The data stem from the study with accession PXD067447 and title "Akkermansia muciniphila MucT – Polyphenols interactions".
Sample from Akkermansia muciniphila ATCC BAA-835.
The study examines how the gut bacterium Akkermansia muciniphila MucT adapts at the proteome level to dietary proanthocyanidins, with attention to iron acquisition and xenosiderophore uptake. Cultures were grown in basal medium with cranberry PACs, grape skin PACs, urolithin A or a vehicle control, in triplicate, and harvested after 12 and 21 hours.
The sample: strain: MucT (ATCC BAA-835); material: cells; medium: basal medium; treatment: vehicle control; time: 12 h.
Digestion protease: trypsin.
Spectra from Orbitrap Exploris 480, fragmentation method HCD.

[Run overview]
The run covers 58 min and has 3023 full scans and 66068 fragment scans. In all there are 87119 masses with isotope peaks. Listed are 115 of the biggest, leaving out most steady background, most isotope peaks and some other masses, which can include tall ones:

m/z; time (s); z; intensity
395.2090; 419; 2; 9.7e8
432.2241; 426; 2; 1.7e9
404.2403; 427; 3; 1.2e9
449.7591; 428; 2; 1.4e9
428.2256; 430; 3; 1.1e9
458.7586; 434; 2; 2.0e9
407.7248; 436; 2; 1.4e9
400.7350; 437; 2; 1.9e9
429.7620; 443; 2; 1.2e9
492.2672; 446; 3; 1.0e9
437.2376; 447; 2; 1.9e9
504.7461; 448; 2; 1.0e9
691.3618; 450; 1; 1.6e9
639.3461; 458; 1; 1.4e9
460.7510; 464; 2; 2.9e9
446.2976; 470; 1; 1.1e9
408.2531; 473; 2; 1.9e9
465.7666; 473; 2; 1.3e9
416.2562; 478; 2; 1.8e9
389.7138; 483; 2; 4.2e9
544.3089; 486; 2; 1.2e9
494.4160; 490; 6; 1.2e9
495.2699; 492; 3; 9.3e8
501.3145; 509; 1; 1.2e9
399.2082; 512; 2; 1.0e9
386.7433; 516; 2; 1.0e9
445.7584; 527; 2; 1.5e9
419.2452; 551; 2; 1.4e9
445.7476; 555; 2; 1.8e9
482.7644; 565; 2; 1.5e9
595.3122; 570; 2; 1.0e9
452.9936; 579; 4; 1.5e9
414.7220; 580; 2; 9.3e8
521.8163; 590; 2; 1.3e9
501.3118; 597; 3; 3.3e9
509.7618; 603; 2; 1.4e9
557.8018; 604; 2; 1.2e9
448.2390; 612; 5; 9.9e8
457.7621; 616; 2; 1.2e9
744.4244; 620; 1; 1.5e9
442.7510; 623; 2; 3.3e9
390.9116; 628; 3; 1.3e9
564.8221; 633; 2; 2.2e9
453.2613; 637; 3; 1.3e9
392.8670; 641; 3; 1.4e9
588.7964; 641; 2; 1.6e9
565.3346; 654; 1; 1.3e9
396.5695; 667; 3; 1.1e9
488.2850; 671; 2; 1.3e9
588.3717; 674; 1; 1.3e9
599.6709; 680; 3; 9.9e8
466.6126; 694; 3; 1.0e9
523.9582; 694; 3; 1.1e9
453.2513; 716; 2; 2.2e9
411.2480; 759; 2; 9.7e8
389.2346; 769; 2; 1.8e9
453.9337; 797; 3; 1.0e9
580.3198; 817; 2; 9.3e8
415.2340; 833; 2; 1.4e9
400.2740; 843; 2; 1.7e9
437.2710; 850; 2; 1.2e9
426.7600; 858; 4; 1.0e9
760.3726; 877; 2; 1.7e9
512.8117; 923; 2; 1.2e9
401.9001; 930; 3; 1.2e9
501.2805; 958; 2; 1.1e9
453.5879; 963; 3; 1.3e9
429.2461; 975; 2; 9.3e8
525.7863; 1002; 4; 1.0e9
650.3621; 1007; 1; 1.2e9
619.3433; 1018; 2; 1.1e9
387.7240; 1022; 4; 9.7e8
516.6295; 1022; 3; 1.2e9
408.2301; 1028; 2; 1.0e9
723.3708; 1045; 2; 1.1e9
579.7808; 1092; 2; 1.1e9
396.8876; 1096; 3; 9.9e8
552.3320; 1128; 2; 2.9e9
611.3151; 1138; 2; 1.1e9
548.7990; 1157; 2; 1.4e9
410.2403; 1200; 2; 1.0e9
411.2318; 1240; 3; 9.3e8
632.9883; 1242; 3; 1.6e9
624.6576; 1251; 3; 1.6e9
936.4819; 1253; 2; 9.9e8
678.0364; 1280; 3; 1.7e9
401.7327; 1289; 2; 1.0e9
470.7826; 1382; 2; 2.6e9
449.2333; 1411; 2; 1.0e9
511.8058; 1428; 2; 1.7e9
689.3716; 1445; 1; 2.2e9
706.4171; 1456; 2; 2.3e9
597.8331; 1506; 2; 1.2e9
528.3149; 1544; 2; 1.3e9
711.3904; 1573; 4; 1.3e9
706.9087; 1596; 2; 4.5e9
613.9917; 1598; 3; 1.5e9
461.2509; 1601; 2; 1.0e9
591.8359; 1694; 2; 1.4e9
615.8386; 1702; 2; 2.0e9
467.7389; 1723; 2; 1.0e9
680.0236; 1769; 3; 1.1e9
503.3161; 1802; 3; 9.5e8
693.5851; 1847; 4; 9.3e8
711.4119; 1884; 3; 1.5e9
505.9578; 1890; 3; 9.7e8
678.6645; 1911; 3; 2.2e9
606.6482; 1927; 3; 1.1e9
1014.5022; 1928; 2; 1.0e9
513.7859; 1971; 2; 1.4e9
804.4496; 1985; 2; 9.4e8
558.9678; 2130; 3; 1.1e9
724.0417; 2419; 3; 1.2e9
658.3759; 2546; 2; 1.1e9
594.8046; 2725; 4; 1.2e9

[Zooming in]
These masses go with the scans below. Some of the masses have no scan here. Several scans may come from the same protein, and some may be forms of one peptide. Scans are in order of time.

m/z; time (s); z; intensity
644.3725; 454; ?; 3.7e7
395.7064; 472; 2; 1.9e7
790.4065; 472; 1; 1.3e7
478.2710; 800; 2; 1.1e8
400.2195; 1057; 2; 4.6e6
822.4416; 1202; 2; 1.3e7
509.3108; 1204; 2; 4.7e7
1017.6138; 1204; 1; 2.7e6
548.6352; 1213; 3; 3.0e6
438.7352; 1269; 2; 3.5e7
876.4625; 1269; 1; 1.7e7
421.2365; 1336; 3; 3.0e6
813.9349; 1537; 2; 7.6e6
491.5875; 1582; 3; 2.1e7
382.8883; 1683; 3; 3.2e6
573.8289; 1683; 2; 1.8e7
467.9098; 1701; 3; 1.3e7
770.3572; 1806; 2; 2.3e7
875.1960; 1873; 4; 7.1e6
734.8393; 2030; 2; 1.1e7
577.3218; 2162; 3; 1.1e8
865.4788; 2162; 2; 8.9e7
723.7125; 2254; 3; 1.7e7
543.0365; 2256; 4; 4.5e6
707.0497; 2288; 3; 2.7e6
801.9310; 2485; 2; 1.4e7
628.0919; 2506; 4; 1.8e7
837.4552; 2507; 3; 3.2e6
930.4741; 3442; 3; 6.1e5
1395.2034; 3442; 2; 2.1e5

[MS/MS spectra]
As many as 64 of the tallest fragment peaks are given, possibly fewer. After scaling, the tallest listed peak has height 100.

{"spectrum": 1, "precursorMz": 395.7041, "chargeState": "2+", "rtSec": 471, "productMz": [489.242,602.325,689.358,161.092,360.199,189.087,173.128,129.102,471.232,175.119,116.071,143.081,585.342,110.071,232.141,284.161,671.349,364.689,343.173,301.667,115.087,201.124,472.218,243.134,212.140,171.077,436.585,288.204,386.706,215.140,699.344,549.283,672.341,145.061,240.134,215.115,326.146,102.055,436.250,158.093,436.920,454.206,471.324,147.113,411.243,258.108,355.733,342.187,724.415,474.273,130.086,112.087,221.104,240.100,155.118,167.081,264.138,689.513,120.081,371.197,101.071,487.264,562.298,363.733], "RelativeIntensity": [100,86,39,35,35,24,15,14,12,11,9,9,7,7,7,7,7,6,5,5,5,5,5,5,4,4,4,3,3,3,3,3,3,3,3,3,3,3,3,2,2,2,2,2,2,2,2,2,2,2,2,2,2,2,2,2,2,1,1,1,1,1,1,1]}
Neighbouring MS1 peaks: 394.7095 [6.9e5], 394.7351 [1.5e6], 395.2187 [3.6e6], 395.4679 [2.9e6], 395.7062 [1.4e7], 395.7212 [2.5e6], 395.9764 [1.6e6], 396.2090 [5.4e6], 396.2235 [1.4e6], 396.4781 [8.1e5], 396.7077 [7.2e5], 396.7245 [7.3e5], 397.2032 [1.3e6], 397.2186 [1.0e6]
Candidate peptides: {"TSIEQGR": "fairly high"}
From: threonine ammonia-lyase (Amuc_0585, B2UPE5)
Identified fragments:
y4: 489.242
y5: 602.325
y6: 689.358
a2: 161.092
y3: 360.199
b2: 189.087
internal SI-CO: 173.128
y4-H2O: 471.232
y1: 175.119
y2: 232.141
b3-H2O: 284.161
y6-H2O: 671.349
y3-NH3: 343.173
y5(2+): 301.667
internal SI: 201.124
y4-NH3: 472.218
internal IE: 243.134
b2-H2O: 171.077
internal IE-CO: 215.140
y2-NH3: 215.115
imm E: 102.055
y1-NH3: 158.093
internal EQ: 258.108
y3-H2O: 342.187
imm R-NH3: 112.087
internal EQ-H2O: 240.100
imm Q: 101.071

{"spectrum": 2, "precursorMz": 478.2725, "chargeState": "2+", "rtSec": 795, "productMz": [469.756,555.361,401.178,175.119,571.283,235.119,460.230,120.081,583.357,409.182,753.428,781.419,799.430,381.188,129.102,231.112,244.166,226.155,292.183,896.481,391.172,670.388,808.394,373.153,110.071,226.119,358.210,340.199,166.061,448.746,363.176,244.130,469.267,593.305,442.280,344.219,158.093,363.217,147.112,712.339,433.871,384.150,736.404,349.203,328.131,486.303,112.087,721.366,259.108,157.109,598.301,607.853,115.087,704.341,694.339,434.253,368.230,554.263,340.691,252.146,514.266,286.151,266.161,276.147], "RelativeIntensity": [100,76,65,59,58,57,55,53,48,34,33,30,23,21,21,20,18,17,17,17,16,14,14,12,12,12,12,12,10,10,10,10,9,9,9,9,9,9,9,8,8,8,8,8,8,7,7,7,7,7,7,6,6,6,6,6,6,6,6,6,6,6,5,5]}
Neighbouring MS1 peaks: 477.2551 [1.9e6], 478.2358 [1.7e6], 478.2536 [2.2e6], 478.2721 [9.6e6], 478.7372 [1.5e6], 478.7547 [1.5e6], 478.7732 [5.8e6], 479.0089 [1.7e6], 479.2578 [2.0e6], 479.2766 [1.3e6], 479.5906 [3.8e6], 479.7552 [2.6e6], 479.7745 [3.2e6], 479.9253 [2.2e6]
Candidate peptides: {"REDLGPIR": "high"}
From: threonine ammonia-lyase (Amuc_0585, B2UPE5)
Identified fragments:
prec-NH3(2+): 469.756
y5: 555.361
b3: 401.178
y1: 175.119
b5: 571.283
a7: 753.428
b7: 781.419
y7: 799.430
y6: 670.388
prec-H2O(2+): 469.267
y4: 442.280
y1-NH3: 158.093
b3-NH3: 384.150
imm R-NH3: 112.087
y1-H2O: 157.109
y3-NH3: 368.230
b4: 514.266
b2: 286.151

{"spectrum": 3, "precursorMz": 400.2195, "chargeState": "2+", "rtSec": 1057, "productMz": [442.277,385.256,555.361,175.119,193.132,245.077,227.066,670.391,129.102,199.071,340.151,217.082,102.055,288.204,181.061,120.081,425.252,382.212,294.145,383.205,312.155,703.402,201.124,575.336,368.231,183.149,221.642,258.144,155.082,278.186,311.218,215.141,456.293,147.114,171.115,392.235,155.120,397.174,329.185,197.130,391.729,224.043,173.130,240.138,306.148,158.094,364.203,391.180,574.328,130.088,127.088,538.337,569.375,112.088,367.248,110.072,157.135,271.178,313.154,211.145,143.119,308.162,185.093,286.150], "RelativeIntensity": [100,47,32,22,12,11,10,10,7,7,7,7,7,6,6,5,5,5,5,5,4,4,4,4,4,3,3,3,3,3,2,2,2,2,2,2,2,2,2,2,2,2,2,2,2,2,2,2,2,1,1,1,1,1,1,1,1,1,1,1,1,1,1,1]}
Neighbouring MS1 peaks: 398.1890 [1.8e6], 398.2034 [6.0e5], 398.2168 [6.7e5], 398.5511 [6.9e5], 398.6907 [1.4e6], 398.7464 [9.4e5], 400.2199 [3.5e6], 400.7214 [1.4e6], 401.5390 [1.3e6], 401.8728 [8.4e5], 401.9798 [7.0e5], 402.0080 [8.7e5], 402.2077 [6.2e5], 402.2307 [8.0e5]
Compared with scan 2, this peptide measures about 156.11 Da lighter. Shared peaks include scan 2's y1, y4, y5 and y6. Moved by the same mass: that scan's b3 to 245.077 (b2 here).
Candidate peptides: {"EDLGPIR": "high"}
From: threonine ammonia-lyase (Amuc_0585, B2UPE5)
Identified fragments:
y4: 442.277
y3: 385.256
y5: 555.361
y1: 175.119
b2: 245.077
b2-H2O: 227.066
y6: 670.391
b3-H2O: 340.151
a2: 217.082
a1: 102.055
y2: 288.204
y4-NH3: 425.252
y3-NH3: 368.231
internal PI-CO: 183.149
y4(2+): 221.642
internal GP: 155.082
y5(2+): 278.186
internal LG: 171.115
b4-H2O: 397.174
y1-NH3: 158.094
internal GP-CO: 127.088
y5-NH3: 538.337
imm R-NH3: 112.088
y3-H2O: 367.248
y2-NH3: 271.178
internal PI: 211.145
internal LG-CO: 143.119

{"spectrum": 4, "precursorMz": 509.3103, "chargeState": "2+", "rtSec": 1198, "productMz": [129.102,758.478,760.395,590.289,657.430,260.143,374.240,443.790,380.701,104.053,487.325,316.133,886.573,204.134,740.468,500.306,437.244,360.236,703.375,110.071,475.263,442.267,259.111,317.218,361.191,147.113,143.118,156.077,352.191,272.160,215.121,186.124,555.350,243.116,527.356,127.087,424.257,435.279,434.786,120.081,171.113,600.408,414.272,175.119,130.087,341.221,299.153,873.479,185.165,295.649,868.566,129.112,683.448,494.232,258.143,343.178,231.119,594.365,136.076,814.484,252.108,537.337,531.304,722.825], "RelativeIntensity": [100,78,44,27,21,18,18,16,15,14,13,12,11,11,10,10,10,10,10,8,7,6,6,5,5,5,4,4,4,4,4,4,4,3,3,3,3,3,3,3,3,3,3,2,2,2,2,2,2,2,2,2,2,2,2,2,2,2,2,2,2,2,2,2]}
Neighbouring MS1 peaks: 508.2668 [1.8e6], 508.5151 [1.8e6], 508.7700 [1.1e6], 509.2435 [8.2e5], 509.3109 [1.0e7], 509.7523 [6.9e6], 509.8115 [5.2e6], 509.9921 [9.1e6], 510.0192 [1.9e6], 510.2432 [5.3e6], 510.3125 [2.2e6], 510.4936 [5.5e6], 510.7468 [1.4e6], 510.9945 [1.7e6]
Candidate peptides: {"MKTGIIGLGK": "high"}
From: Pyrroline-5-carboxylate reductase (proC, B2UP30)
Identified fragments:
y1-H2O: 129.102
y8: 758.478
y7: 657.430
b2: 260.143
y4: 374.240
y9(2+): 443.790
imm M: 104.053
y5: 487.325
y9: 886.573
y2: 204.134
y8-H2O: 740.468
prec-H2O(2+): 500.306
y3: 317.218
b3: 361.191
y1: 147.113
internal GI-CO: 143.118
internal TGI: 272.160
y2-H2O: 186.124
b2-NH3: 243.116
y9-NH3(2+): 435.279
y9-H2O(2+): 434.786
internal GI: 171.113
y6: 600.408
y1-NH3: 130.087
internal GIIG: 341.221
y9-H2O: 868.566
b3-H2O: 343.178
b8: 814.484

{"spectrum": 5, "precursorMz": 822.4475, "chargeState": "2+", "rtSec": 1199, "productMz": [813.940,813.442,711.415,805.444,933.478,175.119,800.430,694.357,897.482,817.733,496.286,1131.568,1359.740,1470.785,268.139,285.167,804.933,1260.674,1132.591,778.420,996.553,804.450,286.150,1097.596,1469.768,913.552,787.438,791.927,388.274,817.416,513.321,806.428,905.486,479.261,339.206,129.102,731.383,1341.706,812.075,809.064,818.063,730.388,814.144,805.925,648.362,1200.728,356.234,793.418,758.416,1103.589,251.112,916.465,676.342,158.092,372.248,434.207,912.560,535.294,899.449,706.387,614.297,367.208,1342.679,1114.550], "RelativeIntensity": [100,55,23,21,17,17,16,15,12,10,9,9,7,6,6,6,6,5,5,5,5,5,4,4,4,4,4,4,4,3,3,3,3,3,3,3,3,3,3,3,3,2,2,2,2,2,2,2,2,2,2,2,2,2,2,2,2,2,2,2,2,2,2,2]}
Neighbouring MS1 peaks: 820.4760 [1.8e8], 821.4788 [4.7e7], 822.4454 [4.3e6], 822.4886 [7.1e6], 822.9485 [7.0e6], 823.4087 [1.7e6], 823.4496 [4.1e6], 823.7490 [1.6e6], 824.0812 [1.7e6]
Candidate peptides: {"QRVYTVGEPTPLQR": "high"}
From: threonine ammonia-lyase (Amuc_0585, B2UPE5)
Identified fragments:
prec-NH3(2+): 813.940
prec-H2O(2+): 813.442
y6: 711.415
b8: 933.478
y1: 175.119
y8: 897.482
y4-NH3: 496.286
b10: 1131.568
y12: 1359.740
b2-NH3: 268.139
b2: 285.167
y11: 1260.674
y9: 996.553
b7: 804.450
y2-NH3: 286.150
y10: 1097.596
b13: 1469.768
y4: 513.321
a8: 905.486
b12: 1341.706
b6-NH3: 730.388
a3: 356.234
y13(2+): 758.416
a10: 1103.589
b8-NH3: 916.465
y1-NH3: 158.092
b3-NH3: 367.208
y12-NH3: 1342.679
b10-NH3: 1114.550

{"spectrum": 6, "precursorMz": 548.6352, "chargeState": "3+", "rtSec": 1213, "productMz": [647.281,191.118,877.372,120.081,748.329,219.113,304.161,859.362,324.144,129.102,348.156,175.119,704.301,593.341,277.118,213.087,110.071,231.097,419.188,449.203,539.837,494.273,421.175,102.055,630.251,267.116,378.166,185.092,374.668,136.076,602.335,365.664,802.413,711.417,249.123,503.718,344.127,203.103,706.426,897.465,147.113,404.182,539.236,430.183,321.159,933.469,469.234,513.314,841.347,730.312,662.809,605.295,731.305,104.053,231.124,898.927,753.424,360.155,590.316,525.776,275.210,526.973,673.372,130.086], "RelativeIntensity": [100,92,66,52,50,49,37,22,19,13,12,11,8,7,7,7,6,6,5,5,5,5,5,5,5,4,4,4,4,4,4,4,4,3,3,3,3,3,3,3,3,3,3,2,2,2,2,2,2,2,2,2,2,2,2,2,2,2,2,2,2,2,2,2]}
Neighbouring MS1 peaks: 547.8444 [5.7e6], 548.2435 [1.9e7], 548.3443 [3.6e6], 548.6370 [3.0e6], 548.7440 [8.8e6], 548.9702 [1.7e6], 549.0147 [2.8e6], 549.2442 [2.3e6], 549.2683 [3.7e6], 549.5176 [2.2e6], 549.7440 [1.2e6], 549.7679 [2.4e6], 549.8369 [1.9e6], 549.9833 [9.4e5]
Same neutral mass as scan 5, in a different charge state and at about the same time. The peaks in common include scan 5's b8, y1, y4, y6 and y8.
Candidate peptides: {"QRVYTVGEPTPLQR": "fairly high"}
From: threonine ammonia-lyase (Amuc_0585, B2UPE5)
Identified fragments:
y1: 175.119
imm E: 102.055
imm Y: 136.076
y6: 711.417
y8: 897.465
b8: 933.469
y4: 513.314
Likely co-fragmented peptide: AFETPMDER (2+, m/z 548.24): b2 219.113, y2 304.161, b3 348.156, y3 419.188, b4 449.203, y5 647.281, y6 748.329, y7 877.372

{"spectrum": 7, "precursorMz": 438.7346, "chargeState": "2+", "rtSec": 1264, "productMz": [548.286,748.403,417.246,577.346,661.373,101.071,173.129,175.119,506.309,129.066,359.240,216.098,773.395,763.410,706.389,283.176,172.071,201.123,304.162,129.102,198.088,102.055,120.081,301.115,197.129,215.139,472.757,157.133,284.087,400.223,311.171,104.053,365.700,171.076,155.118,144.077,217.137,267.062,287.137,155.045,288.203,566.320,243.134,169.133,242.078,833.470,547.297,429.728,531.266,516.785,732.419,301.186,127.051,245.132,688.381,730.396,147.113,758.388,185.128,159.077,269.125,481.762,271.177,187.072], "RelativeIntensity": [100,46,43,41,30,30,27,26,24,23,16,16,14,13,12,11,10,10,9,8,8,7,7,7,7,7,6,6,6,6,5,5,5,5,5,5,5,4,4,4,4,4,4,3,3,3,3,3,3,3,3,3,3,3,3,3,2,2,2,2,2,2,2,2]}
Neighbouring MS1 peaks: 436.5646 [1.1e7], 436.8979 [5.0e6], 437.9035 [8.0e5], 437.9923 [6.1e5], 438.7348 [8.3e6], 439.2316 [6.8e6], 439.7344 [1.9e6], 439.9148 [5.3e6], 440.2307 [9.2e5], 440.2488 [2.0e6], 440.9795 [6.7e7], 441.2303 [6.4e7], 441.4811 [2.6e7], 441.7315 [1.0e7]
Candidate peptides: {"GASLMLER": "high"}
From: Pyrroline-5-carboxylate reductase (proC, B2UP30)
Identified fragments:
y4: 548.286
y6: 748.403
y3: 417.246
y5: 661.373
a2: 101.071
internal SL-CO: 173.129
y1: 175.119
b2: 129.066
b3: 216.098
internal SL: 201.123
y2: 304.162
b3-H2O: 198.088
imm E: 102.055
internal LE-CO: 215.139
y3-NH3: 400.223
b4-H2O: 311.171
imm M: 104.053
y6-H2O(2+): 365.700
internal LM-CO: 217.137
y2-NH3: 287.137
internal LE: 243.134
prec-H2O(2+): 429.728
internal LM: 245.132
y6-H2O: 730.396
internal AS: 159.077

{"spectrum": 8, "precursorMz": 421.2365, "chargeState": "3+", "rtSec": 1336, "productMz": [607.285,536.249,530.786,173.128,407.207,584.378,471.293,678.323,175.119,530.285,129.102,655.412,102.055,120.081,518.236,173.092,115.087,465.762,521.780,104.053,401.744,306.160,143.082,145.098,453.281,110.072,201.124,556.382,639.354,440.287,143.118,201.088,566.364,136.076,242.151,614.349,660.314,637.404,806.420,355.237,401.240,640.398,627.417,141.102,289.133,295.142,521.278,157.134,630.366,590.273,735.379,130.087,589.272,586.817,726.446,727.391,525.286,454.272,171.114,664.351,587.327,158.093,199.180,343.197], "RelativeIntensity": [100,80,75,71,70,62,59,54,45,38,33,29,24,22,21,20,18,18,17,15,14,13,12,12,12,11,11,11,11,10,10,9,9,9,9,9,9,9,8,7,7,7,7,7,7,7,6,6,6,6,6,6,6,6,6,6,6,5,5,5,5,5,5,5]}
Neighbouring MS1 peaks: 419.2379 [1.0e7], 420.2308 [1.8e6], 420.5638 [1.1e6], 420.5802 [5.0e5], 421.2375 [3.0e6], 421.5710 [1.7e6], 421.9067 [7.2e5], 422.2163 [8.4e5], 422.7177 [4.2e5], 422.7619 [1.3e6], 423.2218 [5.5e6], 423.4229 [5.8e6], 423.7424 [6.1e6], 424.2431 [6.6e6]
Candidate peptides: {"KTALGLAAETMR": "high"}
From: Pyrroline-5-carboxylate reductase (proC, B2UP30)
Identified fragments:
y5: 607.285
y4: 536.249
y3: 407.207
b6: 584.378
b5: 471.293
y6: 678.323
y1: 175.119
b7: 655.412
imm E: 102.055
y4-H2O: 518.236
internal TA: 173.092
internal AA-CO: 115.087
imm M: 104.053
y2: 306.160
internal AA: 143.082
internal TA-CO: 145.098
b5-H2O: 453.281
a6: 556.382
internal LG-CO: 143.118
internal AE: 201.088
b6-H2O: 566.364
internal ALG: 242.151
y6-H2O: 660.314
b7-H2O: 637.404
internal ALGL: 355.237
a7: 627.417
y2-NH3: 289.133
y5-H2O(2+): 295.142
y5-H2O: 589.272
b8: 726.446
internal LG: 171.114
y1-NH3: 158.093
internal TALG: 343.197

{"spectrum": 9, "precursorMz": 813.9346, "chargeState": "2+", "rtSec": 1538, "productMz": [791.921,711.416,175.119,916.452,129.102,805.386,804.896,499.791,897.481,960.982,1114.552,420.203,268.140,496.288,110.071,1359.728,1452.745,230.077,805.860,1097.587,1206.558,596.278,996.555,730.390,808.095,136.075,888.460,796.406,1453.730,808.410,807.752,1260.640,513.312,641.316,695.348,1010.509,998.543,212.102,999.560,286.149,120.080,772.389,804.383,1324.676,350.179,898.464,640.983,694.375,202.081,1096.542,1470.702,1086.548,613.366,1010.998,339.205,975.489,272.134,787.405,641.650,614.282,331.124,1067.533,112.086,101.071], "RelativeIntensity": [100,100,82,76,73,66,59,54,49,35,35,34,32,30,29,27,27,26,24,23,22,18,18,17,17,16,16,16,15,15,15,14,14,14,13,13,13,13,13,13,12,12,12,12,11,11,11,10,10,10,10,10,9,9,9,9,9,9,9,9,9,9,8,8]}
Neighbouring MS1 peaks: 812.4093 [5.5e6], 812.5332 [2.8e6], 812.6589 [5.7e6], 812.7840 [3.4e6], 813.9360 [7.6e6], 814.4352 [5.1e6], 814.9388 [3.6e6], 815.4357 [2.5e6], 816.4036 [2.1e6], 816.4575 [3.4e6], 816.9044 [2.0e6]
Compared with scan 5, the neutral mass is about 17.03 Da lighter. Shared peaks include scan 5's y1, y4, y6, y8, y9, y10 and y12. Shifted by that mass: that scan's b2 to 268.140, b8 to 916.452, b10 to 1114.552, b12 to 1324.676, b13 to 1452.745.
Candidate peptides: {"[Gln->pyro-Glu]-QRVYTVGEPTPLQR": "high"}
From: threonine ammonia-lyase (Amuc_0585, B2UPE5)
Identified fragments:
y6: 711.416
y1: 175.119
b8: 916.452
y8: 897.481
b10: 1114.552
b2: 268.140
y4-NH3: 496.288
y12: 1359.728
b13: 1452.745
y10: 1097.587
y9: 996.555
b6: 730.390
imm Y: 136.075
a8: 888.460
y11: 1260.640
y4: 513.312
y2-NH3: 286.149
b12: 1324.676
b3-NH3: 350.179
y6-NH3: 694.375
b10-H2O: 1096.542
internal PLQ: 339.205
b7: 787.405
b5-NH3: 614.282
imm R-NH3: 112.086
imm Q: 101.071

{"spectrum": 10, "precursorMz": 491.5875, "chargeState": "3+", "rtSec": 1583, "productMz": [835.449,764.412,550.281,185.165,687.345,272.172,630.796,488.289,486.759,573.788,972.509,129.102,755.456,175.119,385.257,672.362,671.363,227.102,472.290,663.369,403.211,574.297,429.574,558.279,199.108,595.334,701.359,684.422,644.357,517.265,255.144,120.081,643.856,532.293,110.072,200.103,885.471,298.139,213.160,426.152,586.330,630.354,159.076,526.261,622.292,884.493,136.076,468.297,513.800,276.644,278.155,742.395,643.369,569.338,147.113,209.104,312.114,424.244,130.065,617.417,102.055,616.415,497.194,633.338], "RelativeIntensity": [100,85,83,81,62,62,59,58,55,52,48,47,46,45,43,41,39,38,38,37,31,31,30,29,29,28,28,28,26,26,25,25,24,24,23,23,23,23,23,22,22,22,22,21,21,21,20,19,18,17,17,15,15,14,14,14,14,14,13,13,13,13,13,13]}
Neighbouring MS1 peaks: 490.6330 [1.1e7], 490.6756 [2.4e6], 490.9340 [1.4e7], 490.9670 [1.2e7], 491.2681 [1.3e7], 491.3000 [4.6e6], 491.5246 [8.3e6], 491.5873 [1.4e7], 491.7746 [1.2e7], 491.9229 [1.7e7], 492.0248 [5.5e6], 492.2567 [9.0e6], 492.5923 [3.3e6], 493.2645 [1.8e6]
Candidate peptides: {"VLNC[Propionamide]HATIFMPR": "medium"}
From: threonine ammonia-lyase (Amuc_0585, B2UPE5), if the peptide is right
Identified fragments:
y7: 835.449
y6: 764.412
y4: 550.281
a2: 185.165
y11(2+): 687.345
y2: 272.172
y8(2+): 486.759
y8: 972.509
y1: 175.119
y5: 663.369
y3: 403.211
y2-NH3: 255.144
imm F: 120.081
imm H: 110.072
b2: 213.160
internal NC[Propionamide]H: 426.152
y10-NH3(2+): 622.292
internal HA: 209.104
internal C[Propionamide]H: 312.114
internal NC[Propionamide]HA: 497.194

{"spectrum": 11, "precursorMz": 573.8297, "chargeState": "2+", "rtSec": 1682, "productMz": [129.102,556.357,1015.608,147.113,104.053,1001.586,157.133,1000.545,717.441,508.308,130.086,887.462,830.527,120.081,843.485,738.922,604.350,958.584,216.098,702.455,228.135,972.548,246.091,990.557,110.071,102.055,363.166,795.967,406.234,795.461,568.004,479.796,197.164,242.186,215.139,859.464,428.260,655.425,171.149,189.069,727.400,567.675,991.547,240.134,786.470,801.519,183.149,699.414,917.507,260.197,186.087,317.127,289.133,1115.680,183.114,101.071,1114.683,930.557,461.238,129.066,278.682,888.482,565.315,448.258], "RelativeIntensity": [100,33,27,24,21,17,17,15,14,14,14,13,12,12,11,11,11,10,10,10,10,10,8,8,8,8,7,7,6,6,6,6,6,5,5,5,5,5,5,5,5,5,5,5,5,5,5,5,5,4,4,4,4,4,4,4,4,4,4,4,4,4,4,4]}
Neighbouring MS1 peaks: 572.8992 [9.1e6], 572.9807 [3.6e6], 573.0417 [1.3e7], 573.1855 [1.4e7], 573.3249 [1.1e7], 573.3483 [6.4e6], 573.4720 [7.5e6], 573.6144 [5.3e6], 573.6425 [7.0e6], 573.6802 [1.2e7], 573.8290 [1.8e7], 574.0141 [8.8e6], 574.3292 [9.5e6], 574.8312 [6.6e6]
Candidate peptides: {"MGGALLRGMLK": "high"}
From: Pyrroline-5-carboxylate reductase (proC, B2UP30)
Identified fragments:
y1-H2O: 129.102
y10: 1015.608
y1: 147.113
imm M: 104.053
b10: 1000.545
y6: 717.441
y10(2+): 508.308
y1-NH3: 130.086
b9: 887.462
y7: 830.527
y9: 958.584
a10: 972.548
b3: 246.091
y9(2+): 479.796
y2-H2O: 242.186
a9: 859.464
b2: 189.069
y2: 260.197
internal GGA: 186.087
b4: 317.127
a4: 289.133
prec-NH3(2+): 565.315
y4: 448.258
Likely co-fragmented peptide: GAVVNASEFGMVPGVRK (3+, m/z 573.30): b2 129.066, b3 228.135, y5 556.357, y6 655.425, y7 786.470, y8 843.485, y9 990.557

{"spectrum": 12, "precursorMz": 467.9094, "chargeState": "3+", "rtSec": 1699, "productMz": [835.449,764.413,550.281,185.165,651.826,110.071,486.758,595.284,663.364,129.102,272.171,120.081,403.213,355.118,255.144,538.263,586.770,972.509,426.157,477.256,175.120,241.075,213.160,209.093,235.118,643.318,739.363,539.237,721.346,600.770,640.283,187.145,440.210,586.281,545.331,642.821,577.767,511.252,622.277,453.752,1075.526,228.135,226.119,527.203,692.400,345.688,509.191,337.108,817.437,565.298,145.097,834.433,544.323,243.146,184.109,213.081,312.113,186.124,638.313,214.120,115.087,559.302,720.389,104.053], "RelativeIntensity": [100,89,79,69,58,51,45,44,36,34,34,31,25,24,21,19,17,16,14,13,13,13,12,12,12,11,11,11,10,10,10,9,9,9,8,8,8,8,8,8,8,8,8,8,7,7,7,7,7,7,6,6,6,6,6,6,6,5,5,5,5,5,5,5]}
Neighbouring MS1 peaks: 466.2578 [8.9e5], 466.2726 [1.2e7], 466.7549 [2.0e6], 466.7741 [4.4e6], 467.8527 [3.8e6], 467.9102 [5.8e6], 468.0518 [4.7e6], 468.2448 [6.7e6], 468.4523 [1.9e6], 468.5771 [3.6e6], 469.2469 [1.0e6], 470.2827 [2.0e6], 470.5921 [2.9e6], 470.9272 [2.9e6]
Candidate peptides: {"VLNCHATIFMPR": "high"}
From: threonine ammonia-lyase (Amuc_0585, B2UPE5)
Identified fragments:
y7: 835.449
y6: 764.413
y4: 550.281
a2: 185.165
y11(2+): 651.826
imm H: 110.071
y8(2+): 486.758
y10(2+): 595.284
y5: 663.364
y2: 272.171
imm F: 120.081
y3: 403.213
internal NCH: 355.118
y2-NH3: 255.144
y9(2+): 538.263
y10-NH3(2+): 586.770
y8: 972.509
internal NCHA: 426.157
y1: 175.120
internal CH: 241.075
b2: 213.160
y11-NH3(2+): 643.318
b7: 739.363
b7-H2O: 721.346
y10-H2O(2+): 586.281
y11-H2O(2+): 642.821
y9: 1075.526
internal LN: 228.135
y7-H2O: 817.437
b8-H2O: 834.433
internal CH-CO: 213.081
internal CHA: 312.113
b6: 638.313
imm M: 104.053

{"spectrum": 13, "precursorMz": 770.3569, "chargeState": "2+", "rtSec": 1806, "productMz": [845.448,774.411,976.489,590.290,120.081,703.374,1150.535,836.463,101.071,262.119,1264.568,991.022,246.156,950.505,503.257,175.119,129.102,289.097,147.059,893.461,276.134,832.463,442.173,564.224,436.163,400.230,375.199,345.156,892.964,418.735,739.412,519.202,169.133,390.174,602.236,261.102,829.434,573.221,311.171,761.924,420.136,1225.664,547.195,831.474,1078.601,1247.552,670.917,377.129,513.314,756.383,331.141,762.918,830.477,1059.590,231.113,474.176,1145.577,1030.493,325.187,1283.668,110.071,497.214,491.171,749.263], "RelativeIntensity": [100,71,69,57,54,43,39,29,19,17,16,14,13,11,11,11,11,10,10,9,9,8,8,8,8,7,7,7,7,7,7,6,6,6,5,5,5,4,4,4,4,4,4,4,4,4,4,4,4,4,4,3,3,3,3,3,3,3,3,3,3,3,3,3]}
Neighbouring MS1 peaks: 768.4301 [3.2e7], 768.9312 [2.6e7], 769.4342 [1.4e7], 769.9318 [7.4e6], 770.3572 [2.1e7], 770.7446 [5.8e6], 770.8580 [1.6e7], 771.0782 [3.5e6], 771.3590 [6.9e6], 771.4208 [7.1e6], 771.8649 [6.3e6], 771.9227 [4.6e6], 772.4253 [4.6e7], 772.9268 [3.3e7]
Candidate peptides: {"GAFNC[Propionamide]MAALSQEAR": "fairly high"}
From: threonine ammonia-lyase (Amuc_0585, B2UPE5)
Identified fragments:
y8: 845.448
y7: 774.411
y9: 976.489
y5: 590.290
imm F: 120.081
y6: 703.374
y10: 1150.535
a2: 101.071
internal FN: 262.119
y11: 1264.568
y2: 246.156
y4: 503.257
y1: 175.119
internal NC[Propionamide]: 289.097
b3: 276.134
b5: 564.224
internal FNC[Propionamide]: 436.163
y3: 375.199
b4: 390.174
internal NC[Propionamide]-CO: 261.102
internal NC[Propionamide]M: 420.136
b5-NH3: 547.195
y11-NH3: 1247.552
internal C[Propionamide]MA: 377.129
internal NC[Propionamide]MA: 491.171

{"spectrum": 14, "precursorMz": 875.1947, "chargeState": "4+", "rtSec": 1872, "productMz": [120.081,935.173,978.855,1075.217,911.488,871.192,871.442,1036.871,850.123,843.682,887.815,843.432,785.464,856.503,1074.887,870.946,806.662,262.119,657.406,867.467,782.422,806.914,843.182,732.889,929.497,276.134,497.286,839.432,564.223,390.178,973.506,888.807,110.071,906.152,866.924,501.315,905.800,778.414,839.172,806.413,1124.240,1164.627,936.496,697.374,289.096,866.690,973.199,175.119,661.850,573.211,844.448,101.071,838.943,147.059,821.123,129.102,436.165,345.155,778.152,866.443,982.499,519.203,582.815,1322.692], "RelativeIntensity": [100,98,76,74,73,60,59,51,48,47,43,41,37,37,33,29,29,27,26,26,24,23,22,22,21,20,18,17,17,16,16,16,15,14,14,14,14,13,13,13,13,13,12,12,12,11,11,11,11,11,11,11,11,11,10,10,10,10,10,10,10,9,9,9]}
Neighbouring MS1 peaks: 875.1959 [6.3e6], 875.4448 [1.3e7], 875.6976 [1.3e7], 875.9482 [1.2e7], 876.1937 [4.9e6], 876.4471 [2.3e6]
Relative to scan 13, this peptide measures about 1958.05 Da heavier. Shared peaks include that scan's b3, b4, b5 and y1.
Candidate peptides: {"GAFNC[Propionamide]MAALSQEARDKGIVAASAGNHAQGVALAAR": "fairly high"}
From: threonine ammonia-lyase (Amuc_0585, B2UPE5)
Identified fragments:
imm F: 120.081
y29(3+): 935.173
y30(3+): 978.855
y32(3+) M+1: 1075.217
y28(3+): 911.488
prec-NH3(4+) M+1: 871.192
prec-NH3(4+) M+2: 871.442
y31(3+): 1036.871
y26(3+): 850.123
y33(4+) M+2: 843.682
y27(3+): 887.815
y33(4+) M+1: 843.432
y8: 785.464
y9: 856.503
y32(3+): 1074.887
prec-NH3(4+): 870.946
y32(4+) M+1: 806.662
internal FN: 262.119
y7: 657.406
y19(2+): 867.467
y17(2+): 782.422
y32(4+) M+2: 806.914
y33(4+): 843.182
y16(2+): 732.889
b3: 276.134
y10(2+): 497.286
b5: 564.223
b4: 390.178
imm H: 110.071
y5: 501.315
y24(3+): 778.414
y32(4+): 806.413
y12: 1164.627
y15(2+): 697.374
internal NC[Propionamide]: 289.096
y1: 175.119
y14(2+): 661.850
a2: 101.071
internal FNC[Propionamide]: 436.165
y12(2+): 582.815
y14: 1322.692

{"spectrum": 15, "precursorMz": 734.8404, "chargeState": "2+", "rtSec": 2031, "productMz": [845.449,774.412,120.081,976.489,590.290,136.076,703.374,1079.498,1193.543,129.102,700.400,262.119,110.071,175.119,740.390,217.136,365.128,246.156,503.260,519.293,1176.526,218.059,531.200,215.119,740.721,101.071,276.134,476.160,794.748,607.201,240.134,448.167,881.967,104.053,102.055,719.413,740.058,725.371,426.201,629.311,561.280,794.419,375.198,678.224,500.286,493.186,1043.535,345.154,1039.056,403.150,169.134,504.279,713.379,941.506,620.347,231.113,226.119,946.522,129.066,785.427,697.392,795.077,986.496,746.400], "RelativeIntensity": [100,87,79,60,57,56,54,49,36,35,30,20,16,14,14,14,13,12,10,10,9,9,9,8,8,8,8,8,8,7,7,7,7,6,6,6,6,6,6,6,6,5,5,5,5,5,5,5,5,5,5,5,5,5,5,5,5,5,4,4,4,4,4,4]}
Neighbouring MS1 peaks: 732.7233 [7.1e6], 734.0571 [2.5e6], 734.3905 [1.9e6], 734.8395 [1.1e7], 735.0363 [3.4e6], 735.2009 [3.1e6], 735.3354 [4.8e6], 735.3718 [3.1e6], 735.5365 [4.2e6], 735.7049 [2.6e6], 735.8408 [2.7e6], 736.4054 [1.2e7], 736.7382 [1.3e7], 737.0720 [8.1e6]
Compared with scan 13, the neutral mass is about 71.03 Da lighter. The peaks in common include scan 13's y2, y3, y4, y5, y6, y7, y8 and y9. Shifted by that mass: scan 13's b5 to 493.186, y10 to 1079.498, y11 to 1193.543.
Candidate peptides: {"GAFNCMAALSQEAR": "high"}
From: threonine ammonia-lyase (Amuc_0585, B2UPE5)
Identified fragments:
y8: 845.449
y7: 774.412
imm F: 120.081
y9: 976.489
y5: 590.290
y6: 703.374
y10: 1079.498
y11: 1193.543
internal FN: 262.119
y1: 175.119
internal FNC: 365.128
y2: 246.156
y4: 503.260
internal NC: 218.059
a2: 101.071
b3: 276.134
b5-NH3: 476.160
b6-NH3: 607.201
imm M: 104.053
imm E: 102.055
y3: 375.198
b5: 493.186
b2: 129.066

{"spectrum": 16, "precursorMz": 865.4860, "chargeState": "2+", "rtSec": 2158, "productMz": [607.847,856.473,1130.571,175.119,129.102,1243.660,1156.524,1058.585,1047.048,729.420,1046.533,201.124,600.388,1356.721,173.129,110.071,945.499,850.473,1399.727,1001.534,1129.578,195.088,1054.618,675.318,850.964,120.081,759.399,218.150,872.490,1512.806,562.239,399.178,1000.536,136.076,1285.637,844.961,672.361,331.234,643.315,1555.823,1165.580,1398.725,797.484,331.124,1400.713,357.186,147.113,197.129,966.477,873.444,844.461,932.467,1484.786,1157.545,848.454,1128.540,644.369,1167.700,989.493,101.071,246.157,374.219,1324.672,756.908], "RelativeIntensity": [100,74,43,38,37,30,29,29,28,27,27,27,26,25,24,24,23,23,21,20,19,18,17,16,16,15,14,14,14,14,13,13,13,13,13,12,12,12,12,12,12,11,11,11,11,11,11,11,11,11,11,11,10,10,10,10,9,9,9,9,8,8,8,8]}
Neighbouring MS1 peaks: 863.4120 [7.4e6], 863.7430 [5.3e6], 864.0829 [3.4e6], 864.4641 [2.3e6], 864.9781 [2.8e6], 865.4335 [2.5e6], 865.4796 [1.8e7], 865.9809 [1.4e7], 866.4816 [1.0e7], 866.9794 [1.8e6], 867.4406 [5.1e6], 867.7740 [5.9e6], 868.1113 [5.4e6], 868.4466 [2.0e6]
Candidate peptides: {"SILSDRLSEEILQAR": "fairly high"}
From: threonine ammonia-lyase (Amuc_0585, B2UPE5)
Identified fragments:
y10(2+): 607.847
prec-H2O(2+): 856.473
b10: 1130.571
y1: 175.119
b11: 1243.660
y9: 1058.585
y6: 729.420
b2: 201.124
y5: 600.388
b12: 1356.721
a2: 173.129
y8: 945.499
y12-NH3: 1399.727
b9: 1001.534
b8: 872.490
y13-NH3: 1512.806
b6: 672.361
b14: 1555.823
y12-H2O: 1398.725
y3-NH3: 357.186
b13: 1484.786
a6: 644.369
imm Q: 101.071
y2: 246.157
y3: 374.219
y13-NH3(2+): 756.908

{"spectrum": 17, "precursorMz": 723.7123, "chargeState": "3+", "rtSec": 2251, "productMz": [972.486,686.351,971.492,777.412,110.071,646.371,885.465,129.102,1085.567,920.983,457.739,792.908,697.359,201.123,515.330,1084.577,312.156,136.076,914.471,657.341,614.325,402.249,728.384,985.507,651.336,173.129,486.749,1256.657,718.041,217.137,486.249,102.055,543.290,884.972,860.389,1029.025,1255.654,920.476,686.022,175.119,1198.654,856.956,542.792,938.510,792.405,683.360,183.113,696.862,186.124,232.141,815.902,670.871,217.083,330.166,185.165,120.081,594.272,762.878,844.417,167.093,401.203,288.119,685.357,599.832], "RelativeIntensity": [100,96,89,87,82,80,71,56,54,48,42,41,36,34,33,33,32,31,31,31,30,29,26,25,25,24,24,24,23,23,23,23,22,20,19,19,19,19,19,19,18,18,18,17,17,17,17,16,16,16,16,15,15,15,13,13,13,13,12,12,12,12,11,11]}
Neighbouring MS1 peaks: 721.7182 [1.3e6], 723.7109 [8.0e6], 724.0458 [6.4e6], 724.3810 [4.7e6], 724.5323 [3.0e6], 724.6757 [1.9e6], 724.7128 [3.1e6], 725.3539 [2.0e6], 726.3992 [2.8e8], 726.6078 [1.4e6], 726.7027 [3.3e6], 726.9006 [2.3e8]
Candidate peptides: {"LSEAGKEDAALLGHMMLAVGR": "high"}
From: Histidine triad (HIT) protein (Amuc_0268, B2UMG2)
Identified fragments:
y9: 971.492
y7: 777.412
imm H: 110.071
y6: 646.371
y8(2+): 457.739
b7-H2O: 697.359
b2: 201.123
y5: 515.330
y10: 1084.577
b3-H2O: 312.156
y8: 914.471
y4: 402.249
a2: 173.129
y9(2+) M+1: 486.749
b13 M+1: 1256.657
prec-NH3(3+): 718.041
y9(2+): 486.249
imm E: 102.055
y10(2+) M+1: 543.290
y17(2+): 884.972
b13: 1255.654
y18(2+): 920.476
y1: 175.119
y10(2+): 542.792
y15(2+): 792.405
b2-H2O: 183.113
b14(2+): 696.862
internal GK: 186.124
y2: 232.141
internal SE: 217.083
b3: 330.166
b4: 401.203
internal SEA: 288.119

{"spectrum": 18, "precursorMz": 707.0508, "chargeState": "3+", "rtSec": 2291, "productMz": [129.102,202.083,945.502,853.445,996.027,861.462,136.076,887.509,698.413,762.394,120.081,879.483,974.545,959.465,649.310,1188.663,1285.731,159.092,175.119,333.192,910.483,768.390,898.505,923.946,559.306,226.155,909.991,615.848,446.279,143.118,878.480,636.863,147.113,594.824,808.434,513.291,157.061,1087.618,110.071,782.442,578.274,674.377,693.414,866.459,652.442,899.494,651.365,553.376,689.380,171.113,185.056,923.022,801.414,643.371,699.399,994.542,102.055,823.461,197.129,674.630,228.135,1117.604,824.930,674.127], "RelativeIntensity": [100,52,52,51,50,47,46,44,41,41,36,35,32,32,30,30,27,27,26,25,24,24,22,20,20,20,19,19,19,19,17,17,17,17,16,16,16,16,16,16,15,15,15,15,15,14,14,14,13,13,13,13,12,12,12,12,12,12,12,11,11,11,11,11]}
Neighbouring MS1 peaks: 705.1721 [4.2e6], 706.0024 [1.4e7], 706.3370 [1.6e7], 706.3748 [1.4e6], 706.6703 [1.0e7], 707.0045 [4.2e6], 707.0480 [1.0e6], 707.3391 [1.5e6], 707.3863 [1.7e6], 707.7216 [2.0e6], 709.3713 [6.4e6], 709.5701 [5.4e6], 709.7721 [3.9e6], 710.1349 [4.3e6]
Candidate peptides: {"KTALGLAAETMRGASLMLER": "fairly high"}
From: Pyrroline-5-carboxylate reductase (proC, B2UP30)
Identified fragments:
y18(2+): 945.502
y16(2+): 853.445
y19(2+): 996.027
y1: 175.119
y14(2+): 768.390
y17(2+): 909.991
b18-H2O(2+): 899.494
imm E: 102.055
y15(2+): 824.930

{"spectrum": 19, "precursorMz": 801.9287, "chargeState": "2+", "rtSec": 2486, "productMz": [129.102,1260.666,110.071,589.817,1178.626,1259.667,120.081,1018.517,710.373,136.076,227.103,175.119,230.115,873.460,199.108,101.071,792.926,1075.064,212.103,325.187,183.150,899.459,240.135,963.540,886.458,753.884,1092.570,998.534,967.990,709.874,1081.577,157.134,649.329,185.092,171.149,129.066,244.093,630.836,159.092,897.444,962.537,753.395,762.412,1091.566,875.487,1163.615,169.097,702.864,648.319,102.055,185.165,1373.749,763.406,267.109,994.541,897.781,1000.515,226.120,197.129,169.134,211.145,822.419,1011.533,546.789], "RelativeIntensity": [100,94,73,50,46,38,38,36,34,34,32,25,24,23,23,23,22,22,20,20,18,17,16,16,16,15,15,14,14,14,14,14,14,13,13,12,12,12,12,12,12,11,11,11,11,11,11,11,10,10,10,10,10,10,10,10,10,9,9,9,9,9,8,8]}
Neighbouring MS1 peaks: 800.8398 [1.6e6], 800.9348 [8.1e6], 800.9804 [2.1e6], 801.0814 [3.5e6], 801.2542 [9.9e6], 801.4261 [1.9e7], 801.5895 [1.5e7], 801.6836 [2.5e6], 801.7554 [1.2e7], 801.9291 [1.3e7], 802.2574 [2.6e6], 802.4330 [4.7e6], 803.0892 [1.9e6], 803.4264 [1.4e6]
Candidate peptides: {"VVPEPSGAMSLAGFLK": "fairly high"}
From: threonine ammonia-lyase (Amuc_0585, B2UPE5)
Identified fragments:
y1-H2O: 129.102
y12(2+): 589.817
y12: 1178.626
imm F: 120.081
prec-H2O(2+): 792.926
y11: 1081.577
a2: 171.149
y14(2+): 702.864
imm E: 102.055
y10: 994.541

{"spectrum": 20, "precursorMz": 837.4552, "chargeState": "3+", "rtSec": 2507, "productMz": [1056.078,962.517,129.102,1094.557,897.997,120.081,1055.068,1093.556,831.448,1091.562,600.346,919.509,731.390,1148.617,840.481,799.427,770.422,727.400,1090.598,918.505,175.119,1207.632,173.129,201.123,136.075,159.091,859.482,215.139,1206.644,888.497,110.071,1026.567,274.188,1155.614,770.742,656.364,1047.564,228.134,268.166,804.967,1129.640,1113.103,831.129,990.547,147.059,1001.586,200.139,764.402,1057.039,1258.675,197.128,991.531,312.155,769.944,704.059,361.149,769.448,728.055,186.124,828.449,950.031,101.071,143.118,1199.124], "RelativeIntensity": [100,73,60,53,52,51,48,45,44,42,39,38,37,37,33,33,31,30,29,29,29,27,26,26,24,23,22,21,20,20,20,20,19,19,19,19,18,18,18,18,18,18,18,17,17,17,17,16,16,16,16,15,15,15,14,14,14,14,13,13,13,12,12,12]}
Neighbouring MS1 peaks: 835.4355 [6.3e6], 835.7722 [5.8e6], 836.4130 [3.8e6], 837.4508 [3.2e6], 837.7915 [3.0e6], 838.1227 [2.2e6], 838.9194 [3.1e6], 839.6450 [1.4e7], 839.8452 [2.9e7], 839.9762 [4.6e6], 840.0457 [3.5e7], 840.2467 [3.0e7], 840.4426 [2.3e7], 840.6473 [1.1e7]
Candidate peptides: {"LSEAGKEDAALLGHMMLAVGRIAR via the M+1 peak": "fairly high"}
From: Histidine triad (HIT) protein (Amuc_0268, B2UMG2)
Identified fragments:
y18(2+): 962.517
y17(2+): 897.997
y20(2+): 1055.068
prec-NH3(3+): 831.448
y16(2+): 840.481
y23(3+): 799.427
y21(3+): 727.400
y21(2+): 1090.598
y1: 175.119
a2: 173.129
b2: 201.123
imm H: 110.071
y19(2+): 1026.567
y12(2+): 656.364
internal AVG: 228.134
y15(2+): 804.967
b3-H2O: 312.155
y14(2+) M+1: 769.944
y14(2+): 769.448

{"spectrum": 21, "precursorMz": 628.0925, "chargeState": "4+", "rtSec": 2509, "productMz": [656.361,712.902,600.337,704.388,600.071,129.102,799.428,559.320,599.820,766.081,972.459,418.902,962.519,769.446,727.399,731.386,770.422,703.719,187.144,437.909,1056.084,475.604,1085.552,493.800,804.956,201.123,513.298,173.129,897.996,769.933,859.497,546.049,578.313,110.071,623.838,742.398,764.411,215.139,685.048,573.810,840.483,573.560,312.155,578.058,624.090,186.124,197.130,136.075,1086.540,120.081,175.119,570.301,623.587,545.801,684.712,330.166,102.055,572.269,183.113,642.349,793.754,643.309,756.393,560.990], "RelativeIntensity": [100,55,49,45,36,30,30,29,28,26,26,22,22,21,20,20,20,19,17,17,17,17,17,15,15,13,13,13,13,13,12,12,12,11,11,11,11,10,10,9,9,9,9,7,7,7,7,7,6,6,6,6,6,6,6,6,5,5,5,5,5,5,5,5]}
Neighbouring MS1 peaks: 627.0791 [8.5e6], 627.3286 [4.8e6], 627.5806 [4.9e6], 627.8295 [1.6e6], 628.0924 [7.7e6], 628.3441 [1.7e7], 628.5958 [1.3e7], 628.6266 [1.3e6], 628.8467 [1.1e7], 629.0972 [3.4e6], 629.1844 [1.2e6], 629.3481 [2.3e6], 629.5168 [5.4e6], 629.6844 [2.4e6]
Compared with scan 17, the neutral mass is about 340.23 Da heavier. Recurring here: scan 17's b2, b3 and y1. Moved by the same mass, divided by the ion's charge: scan 17's y9(2+) to 656.361 (y12(2+) here), y10(2+) to 712.902 (y13(2+) here), y15(2+) to 962.519 (y18(2+) here).
Candidate peptides: {"LSEAGKEDAALLGHMMLAVGRIAR": "high"}
From: Histidine triad (HIT) protein (Amuc_0268, B2UMG2)
Identified fragments:
y12(2+): 656.361
y13(2+): 712.902
y13-NH3(2+): 704.388
y23(3+): 799.428
y10(2+): 559.320
b12(2+): 599.820
b10: 972.459
y11(3+): 418.902
y18(2+): 962.519
y14(2+): 769.446
y21(3+): 727.399
y20(3+): 703.719
y12(3+): 437.909
y13(3+): 475.604
b11: 1085.552
y9(2+): 493.800
b2: 201.123
y14(3+): 513.298
a2: 173.129
y17(2+): 897.996
y21(4+) M+1: 546.049
y22(4+) M+1: 578.313
imm H: 110.071
prec-NH3(4+): 623.838
y19(3+) M+1: 685.048
y16(2+): 840.483
b3-H2O: 312.155
y22(4+): 578.058
prec-NH3(4+) M+1: 624.090
internal GK: 186.124
y1: 175.119
prec-H2O(4+): 623.587
y21(4+): 545.801
y19(3+): 684.712
b3: 330.166
imm E: 102.055
b2-H2O: 183.113

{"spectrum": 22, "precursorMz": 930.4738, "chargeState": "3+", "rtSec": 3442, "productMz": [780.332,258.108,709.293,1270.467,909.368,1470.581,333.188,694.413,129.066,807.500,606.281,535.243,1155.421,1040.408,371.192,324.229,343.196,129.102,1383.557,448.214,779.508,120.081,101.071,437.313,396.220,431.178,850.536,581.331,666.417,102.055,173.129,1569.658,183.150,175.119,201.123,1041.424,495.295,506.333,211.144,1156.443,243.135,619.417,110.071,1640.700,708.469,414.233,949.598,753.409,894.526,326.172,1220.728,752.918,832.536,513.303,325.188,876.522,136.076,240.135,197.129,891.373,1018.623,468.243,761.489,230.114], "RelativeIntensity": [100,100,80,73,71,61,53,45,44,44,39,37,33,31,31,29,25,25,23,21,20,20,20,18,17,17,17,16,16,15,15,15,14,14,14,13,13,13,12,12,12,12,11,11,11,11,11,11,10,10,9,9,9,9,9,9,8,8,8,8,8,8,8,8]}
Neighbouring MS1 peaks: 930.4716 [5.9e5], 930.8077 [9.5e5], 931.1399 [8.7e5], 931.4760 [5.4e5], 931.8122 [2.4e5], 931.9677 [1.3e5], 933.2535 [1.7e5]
Candidate peptides: {"GAELPLLISIAAAVSLDDMEACASDGTR": "fairly high"}
From: Pyrroline-5-carboxylate reductase (proC, B2UP30)
Identified fragments:
y8: 780.332
b3: 258.108
y7: 709.293
y12: 1270.467
y9: 909.368
y14: 1470.581
y3: 333.188
b7: 694.413
b2: 129.066
b8: 807.500
y6: 606.281
y5: 535.243
y11: 1155.421
y10: 1040.408
b4: 371.192
internal LPL: 324.229
a4: 343.196
y13: 1383.557
y4: 448.214
a8: 779.508
a2: 101.071
internal LPLL: 437.313
internal SLDD: 431.178
b6: 581.331
a7: 666.417
imm E: 102.055
internal IS-CO: 173.129
y15: 1569.658
internal LP-CO: 183.150
y1: 175.119
internal IS: 201.123
internal LP: 211.144
internal EL: 243.135
y16: 1640.700
b9: 894.526
b13: 1220.728
b9-H2O: 876.522
y9-H2O: 891.373
b5: 468.243
a3: 230.114

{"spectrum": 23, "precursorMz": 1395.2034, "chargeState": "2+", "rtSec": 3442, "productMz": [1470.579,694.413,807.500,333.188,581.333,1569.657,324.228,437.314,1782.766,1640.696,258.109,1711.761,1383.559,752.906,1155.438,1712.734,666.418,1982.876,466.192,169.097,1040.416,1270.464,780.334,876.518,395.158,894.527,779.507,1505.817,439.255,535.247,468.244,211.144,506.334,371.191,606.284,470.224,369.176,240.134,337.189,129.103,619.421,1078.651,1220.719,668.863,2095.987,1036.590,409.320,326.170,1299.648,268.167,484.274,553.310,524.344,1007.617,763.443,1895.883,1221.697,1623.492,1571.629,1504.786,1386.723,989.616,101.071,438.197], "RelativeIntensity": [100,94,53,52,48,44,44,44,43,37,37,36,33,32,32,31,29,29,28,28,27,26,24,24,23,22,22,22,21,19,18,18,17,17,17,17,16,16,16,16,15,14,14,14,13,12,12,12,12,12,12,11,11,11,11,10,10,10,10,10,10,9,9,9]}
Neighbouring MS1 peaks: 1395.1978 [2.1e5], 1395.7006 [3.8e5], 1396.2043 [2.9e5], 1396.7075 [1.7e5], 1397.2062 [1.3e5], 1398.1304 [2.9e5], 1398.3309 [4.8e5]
Same neutral mass as scan 22, at another charge and at about the same time. The peaks in common include scan 22's y8, y10, y11, y12, y13, y14, y15 and y16.
Candidate peptides: {"GAELPLLISIAAAVSLDDMEACASDGTR": "fairly high"}
From: Pyrroline-5-carboxylate reductase (proC, B2UP30)
Identified fragments:
y14: 1470.579
b7: 694.413
b8: 807.500
y3: 333.188
b6: 581.333
y15: 1569.657
internal LPL: 324.228
internal LPLL: 437.314
y18: 1782.766
y16: 1640.696
b3: 258.109
y13: 1383.559
y11: 1155.438
a7: 666.418
y20: 1982.876
y10: 1040.416
y12: 1270.464
y8: 780.334
b9-H2O: 876.518
b9: 894.527
a8: 779.507
y5: 535.247
b5: 468.244
internal LP: 211.144
b4: 371.191
y6: 606.284
b11: 1078.651
b13: 1220.719
y21: 2095.987
internal PLLIS: 524.344
b10: 1007.617
b10-H2O: 989.616
a2: 101.071

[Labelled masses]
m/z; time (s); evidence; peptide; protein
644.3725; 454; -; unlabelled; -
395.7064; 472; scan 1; TSIEQGR; threonine ammonia-lyase (B2UPE5)
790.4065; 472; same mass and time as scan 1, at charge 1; TSIEQGR; threonine ammonia-lyase (B2UPE5)
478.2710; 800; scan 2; REDLGPIR; threonine ammonia-lyase (B2UPE5)
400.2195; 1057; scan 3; EDLGPIR; threonine ammonia-lyase (B2UPE5)
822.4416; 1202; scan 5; QRVYTVGEPTPLQR; threonine ammonia-lyase (B2UPE5)
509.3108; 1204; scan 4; MKTGIIGLGK; proC
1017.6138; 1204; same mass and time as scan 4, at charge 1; MKTGIIGLGK; proC
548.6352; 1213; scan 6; QRVYTVGEPTPLQR; threonine ammonia-lyase (B2UPE5)
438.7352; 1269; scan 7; GASLMLER; proC
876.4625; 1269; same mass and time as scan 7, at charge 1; GASLMLER; proC
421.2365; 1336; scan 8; KTALGLAAETMR; proC
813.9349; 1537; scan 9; [Gln->pyro-Glu]-QRVYTVGEPTPLQR; threonine ammonia-lyase (B2UPE5)
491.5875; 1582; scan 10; VLNC[Propionamide]HATIFMPR (uncertain); threonine ammonia-lyase (B2UPE5), if the peptide is right
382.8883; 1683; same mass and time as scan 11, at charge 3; MGGALLRGMLK; proC
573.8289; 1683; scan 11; MGGALLRGMLK; proC
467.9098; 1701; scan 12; VLNCHATIFMPR; threonine ammonia-lyase (B2UPE5)
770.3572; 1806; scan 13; GAFNC[Propionamide]MAALSQEAR; threonine ammonia-lyase (B2UPE5)
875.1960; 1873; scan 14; GAFNC[Propionamide]MAALSQEARDKGIVAASAGNHAQGVALAAR; threonine ammonia-lyase (B2UPE5)
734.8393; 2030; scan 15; GAFNCMAALSQEAR; threonine ammonia-lyase (B2UPE5)
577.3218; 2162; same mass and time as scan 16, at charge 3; SILSDRLSEEILQAR; threonine ammonia-lyase (B2UPE5)
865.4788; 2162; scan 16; SILSDRLSEEILQAR; threonine ammonia-lyase (B2UPE5)
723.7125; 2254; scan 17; LSEAGKEDAALLGHMMLAVGR; Histidine triad (HIT) protein (B2UMG2)
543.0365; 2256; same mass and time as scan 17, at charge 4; LSEAGKEDAALLGHMMLAVGR; Histidine triad (HIT) protein (B2UMG2)
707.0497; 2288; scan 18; KTALGLAAETMRGASLMLER; proC
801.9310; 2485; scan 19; VVPEPSGAMSLAGFLK; threonine ammonia-lyase (B2UPE5)
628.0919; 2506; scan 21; LSEAGKEDAALLGHMMLAVGRIAR; Histidine triad (HIT) protein (B2UMG2)
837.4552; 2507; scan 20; LSEAGKEDAALLGHMMLAVGRIAR via the M+1 peak; Histidine triad (HIT) protein (B2UMG2)
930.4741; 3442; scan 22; GAELPLLISIAAAVSLDDMEACASDGTR; proC
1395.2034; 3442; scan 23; GAELPLLISIAAAVSLDDMEACASDGTR; proC

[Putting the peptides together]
- Scans 1, 2, 3, 5, 6, 9, 12, 13, 14, 15, 16 and 19: 9 peptides of threonine ammonia-lyase (Amuc_0585, B2UPE5). These scans cover residues 21-49, 63-70, 76-122, 237-243 and 298-313 of its 538 residues. Scan 10 may belong here too.
- Scans 4, 7, 8, 11, 18, 22 and 23: 6 peptides of Pyrroline-5-carboxylate reductase (proC, B2UP30). These scans cover residues 1-21, 86-113 and 197-216 of its 268 residues.
- Scans 17, 20 and 21: 2 peptides of Histidine triad (HIT) protein (Amuc_0268, B2UMG2). These scans cover residues 50-73 of its 114 residues.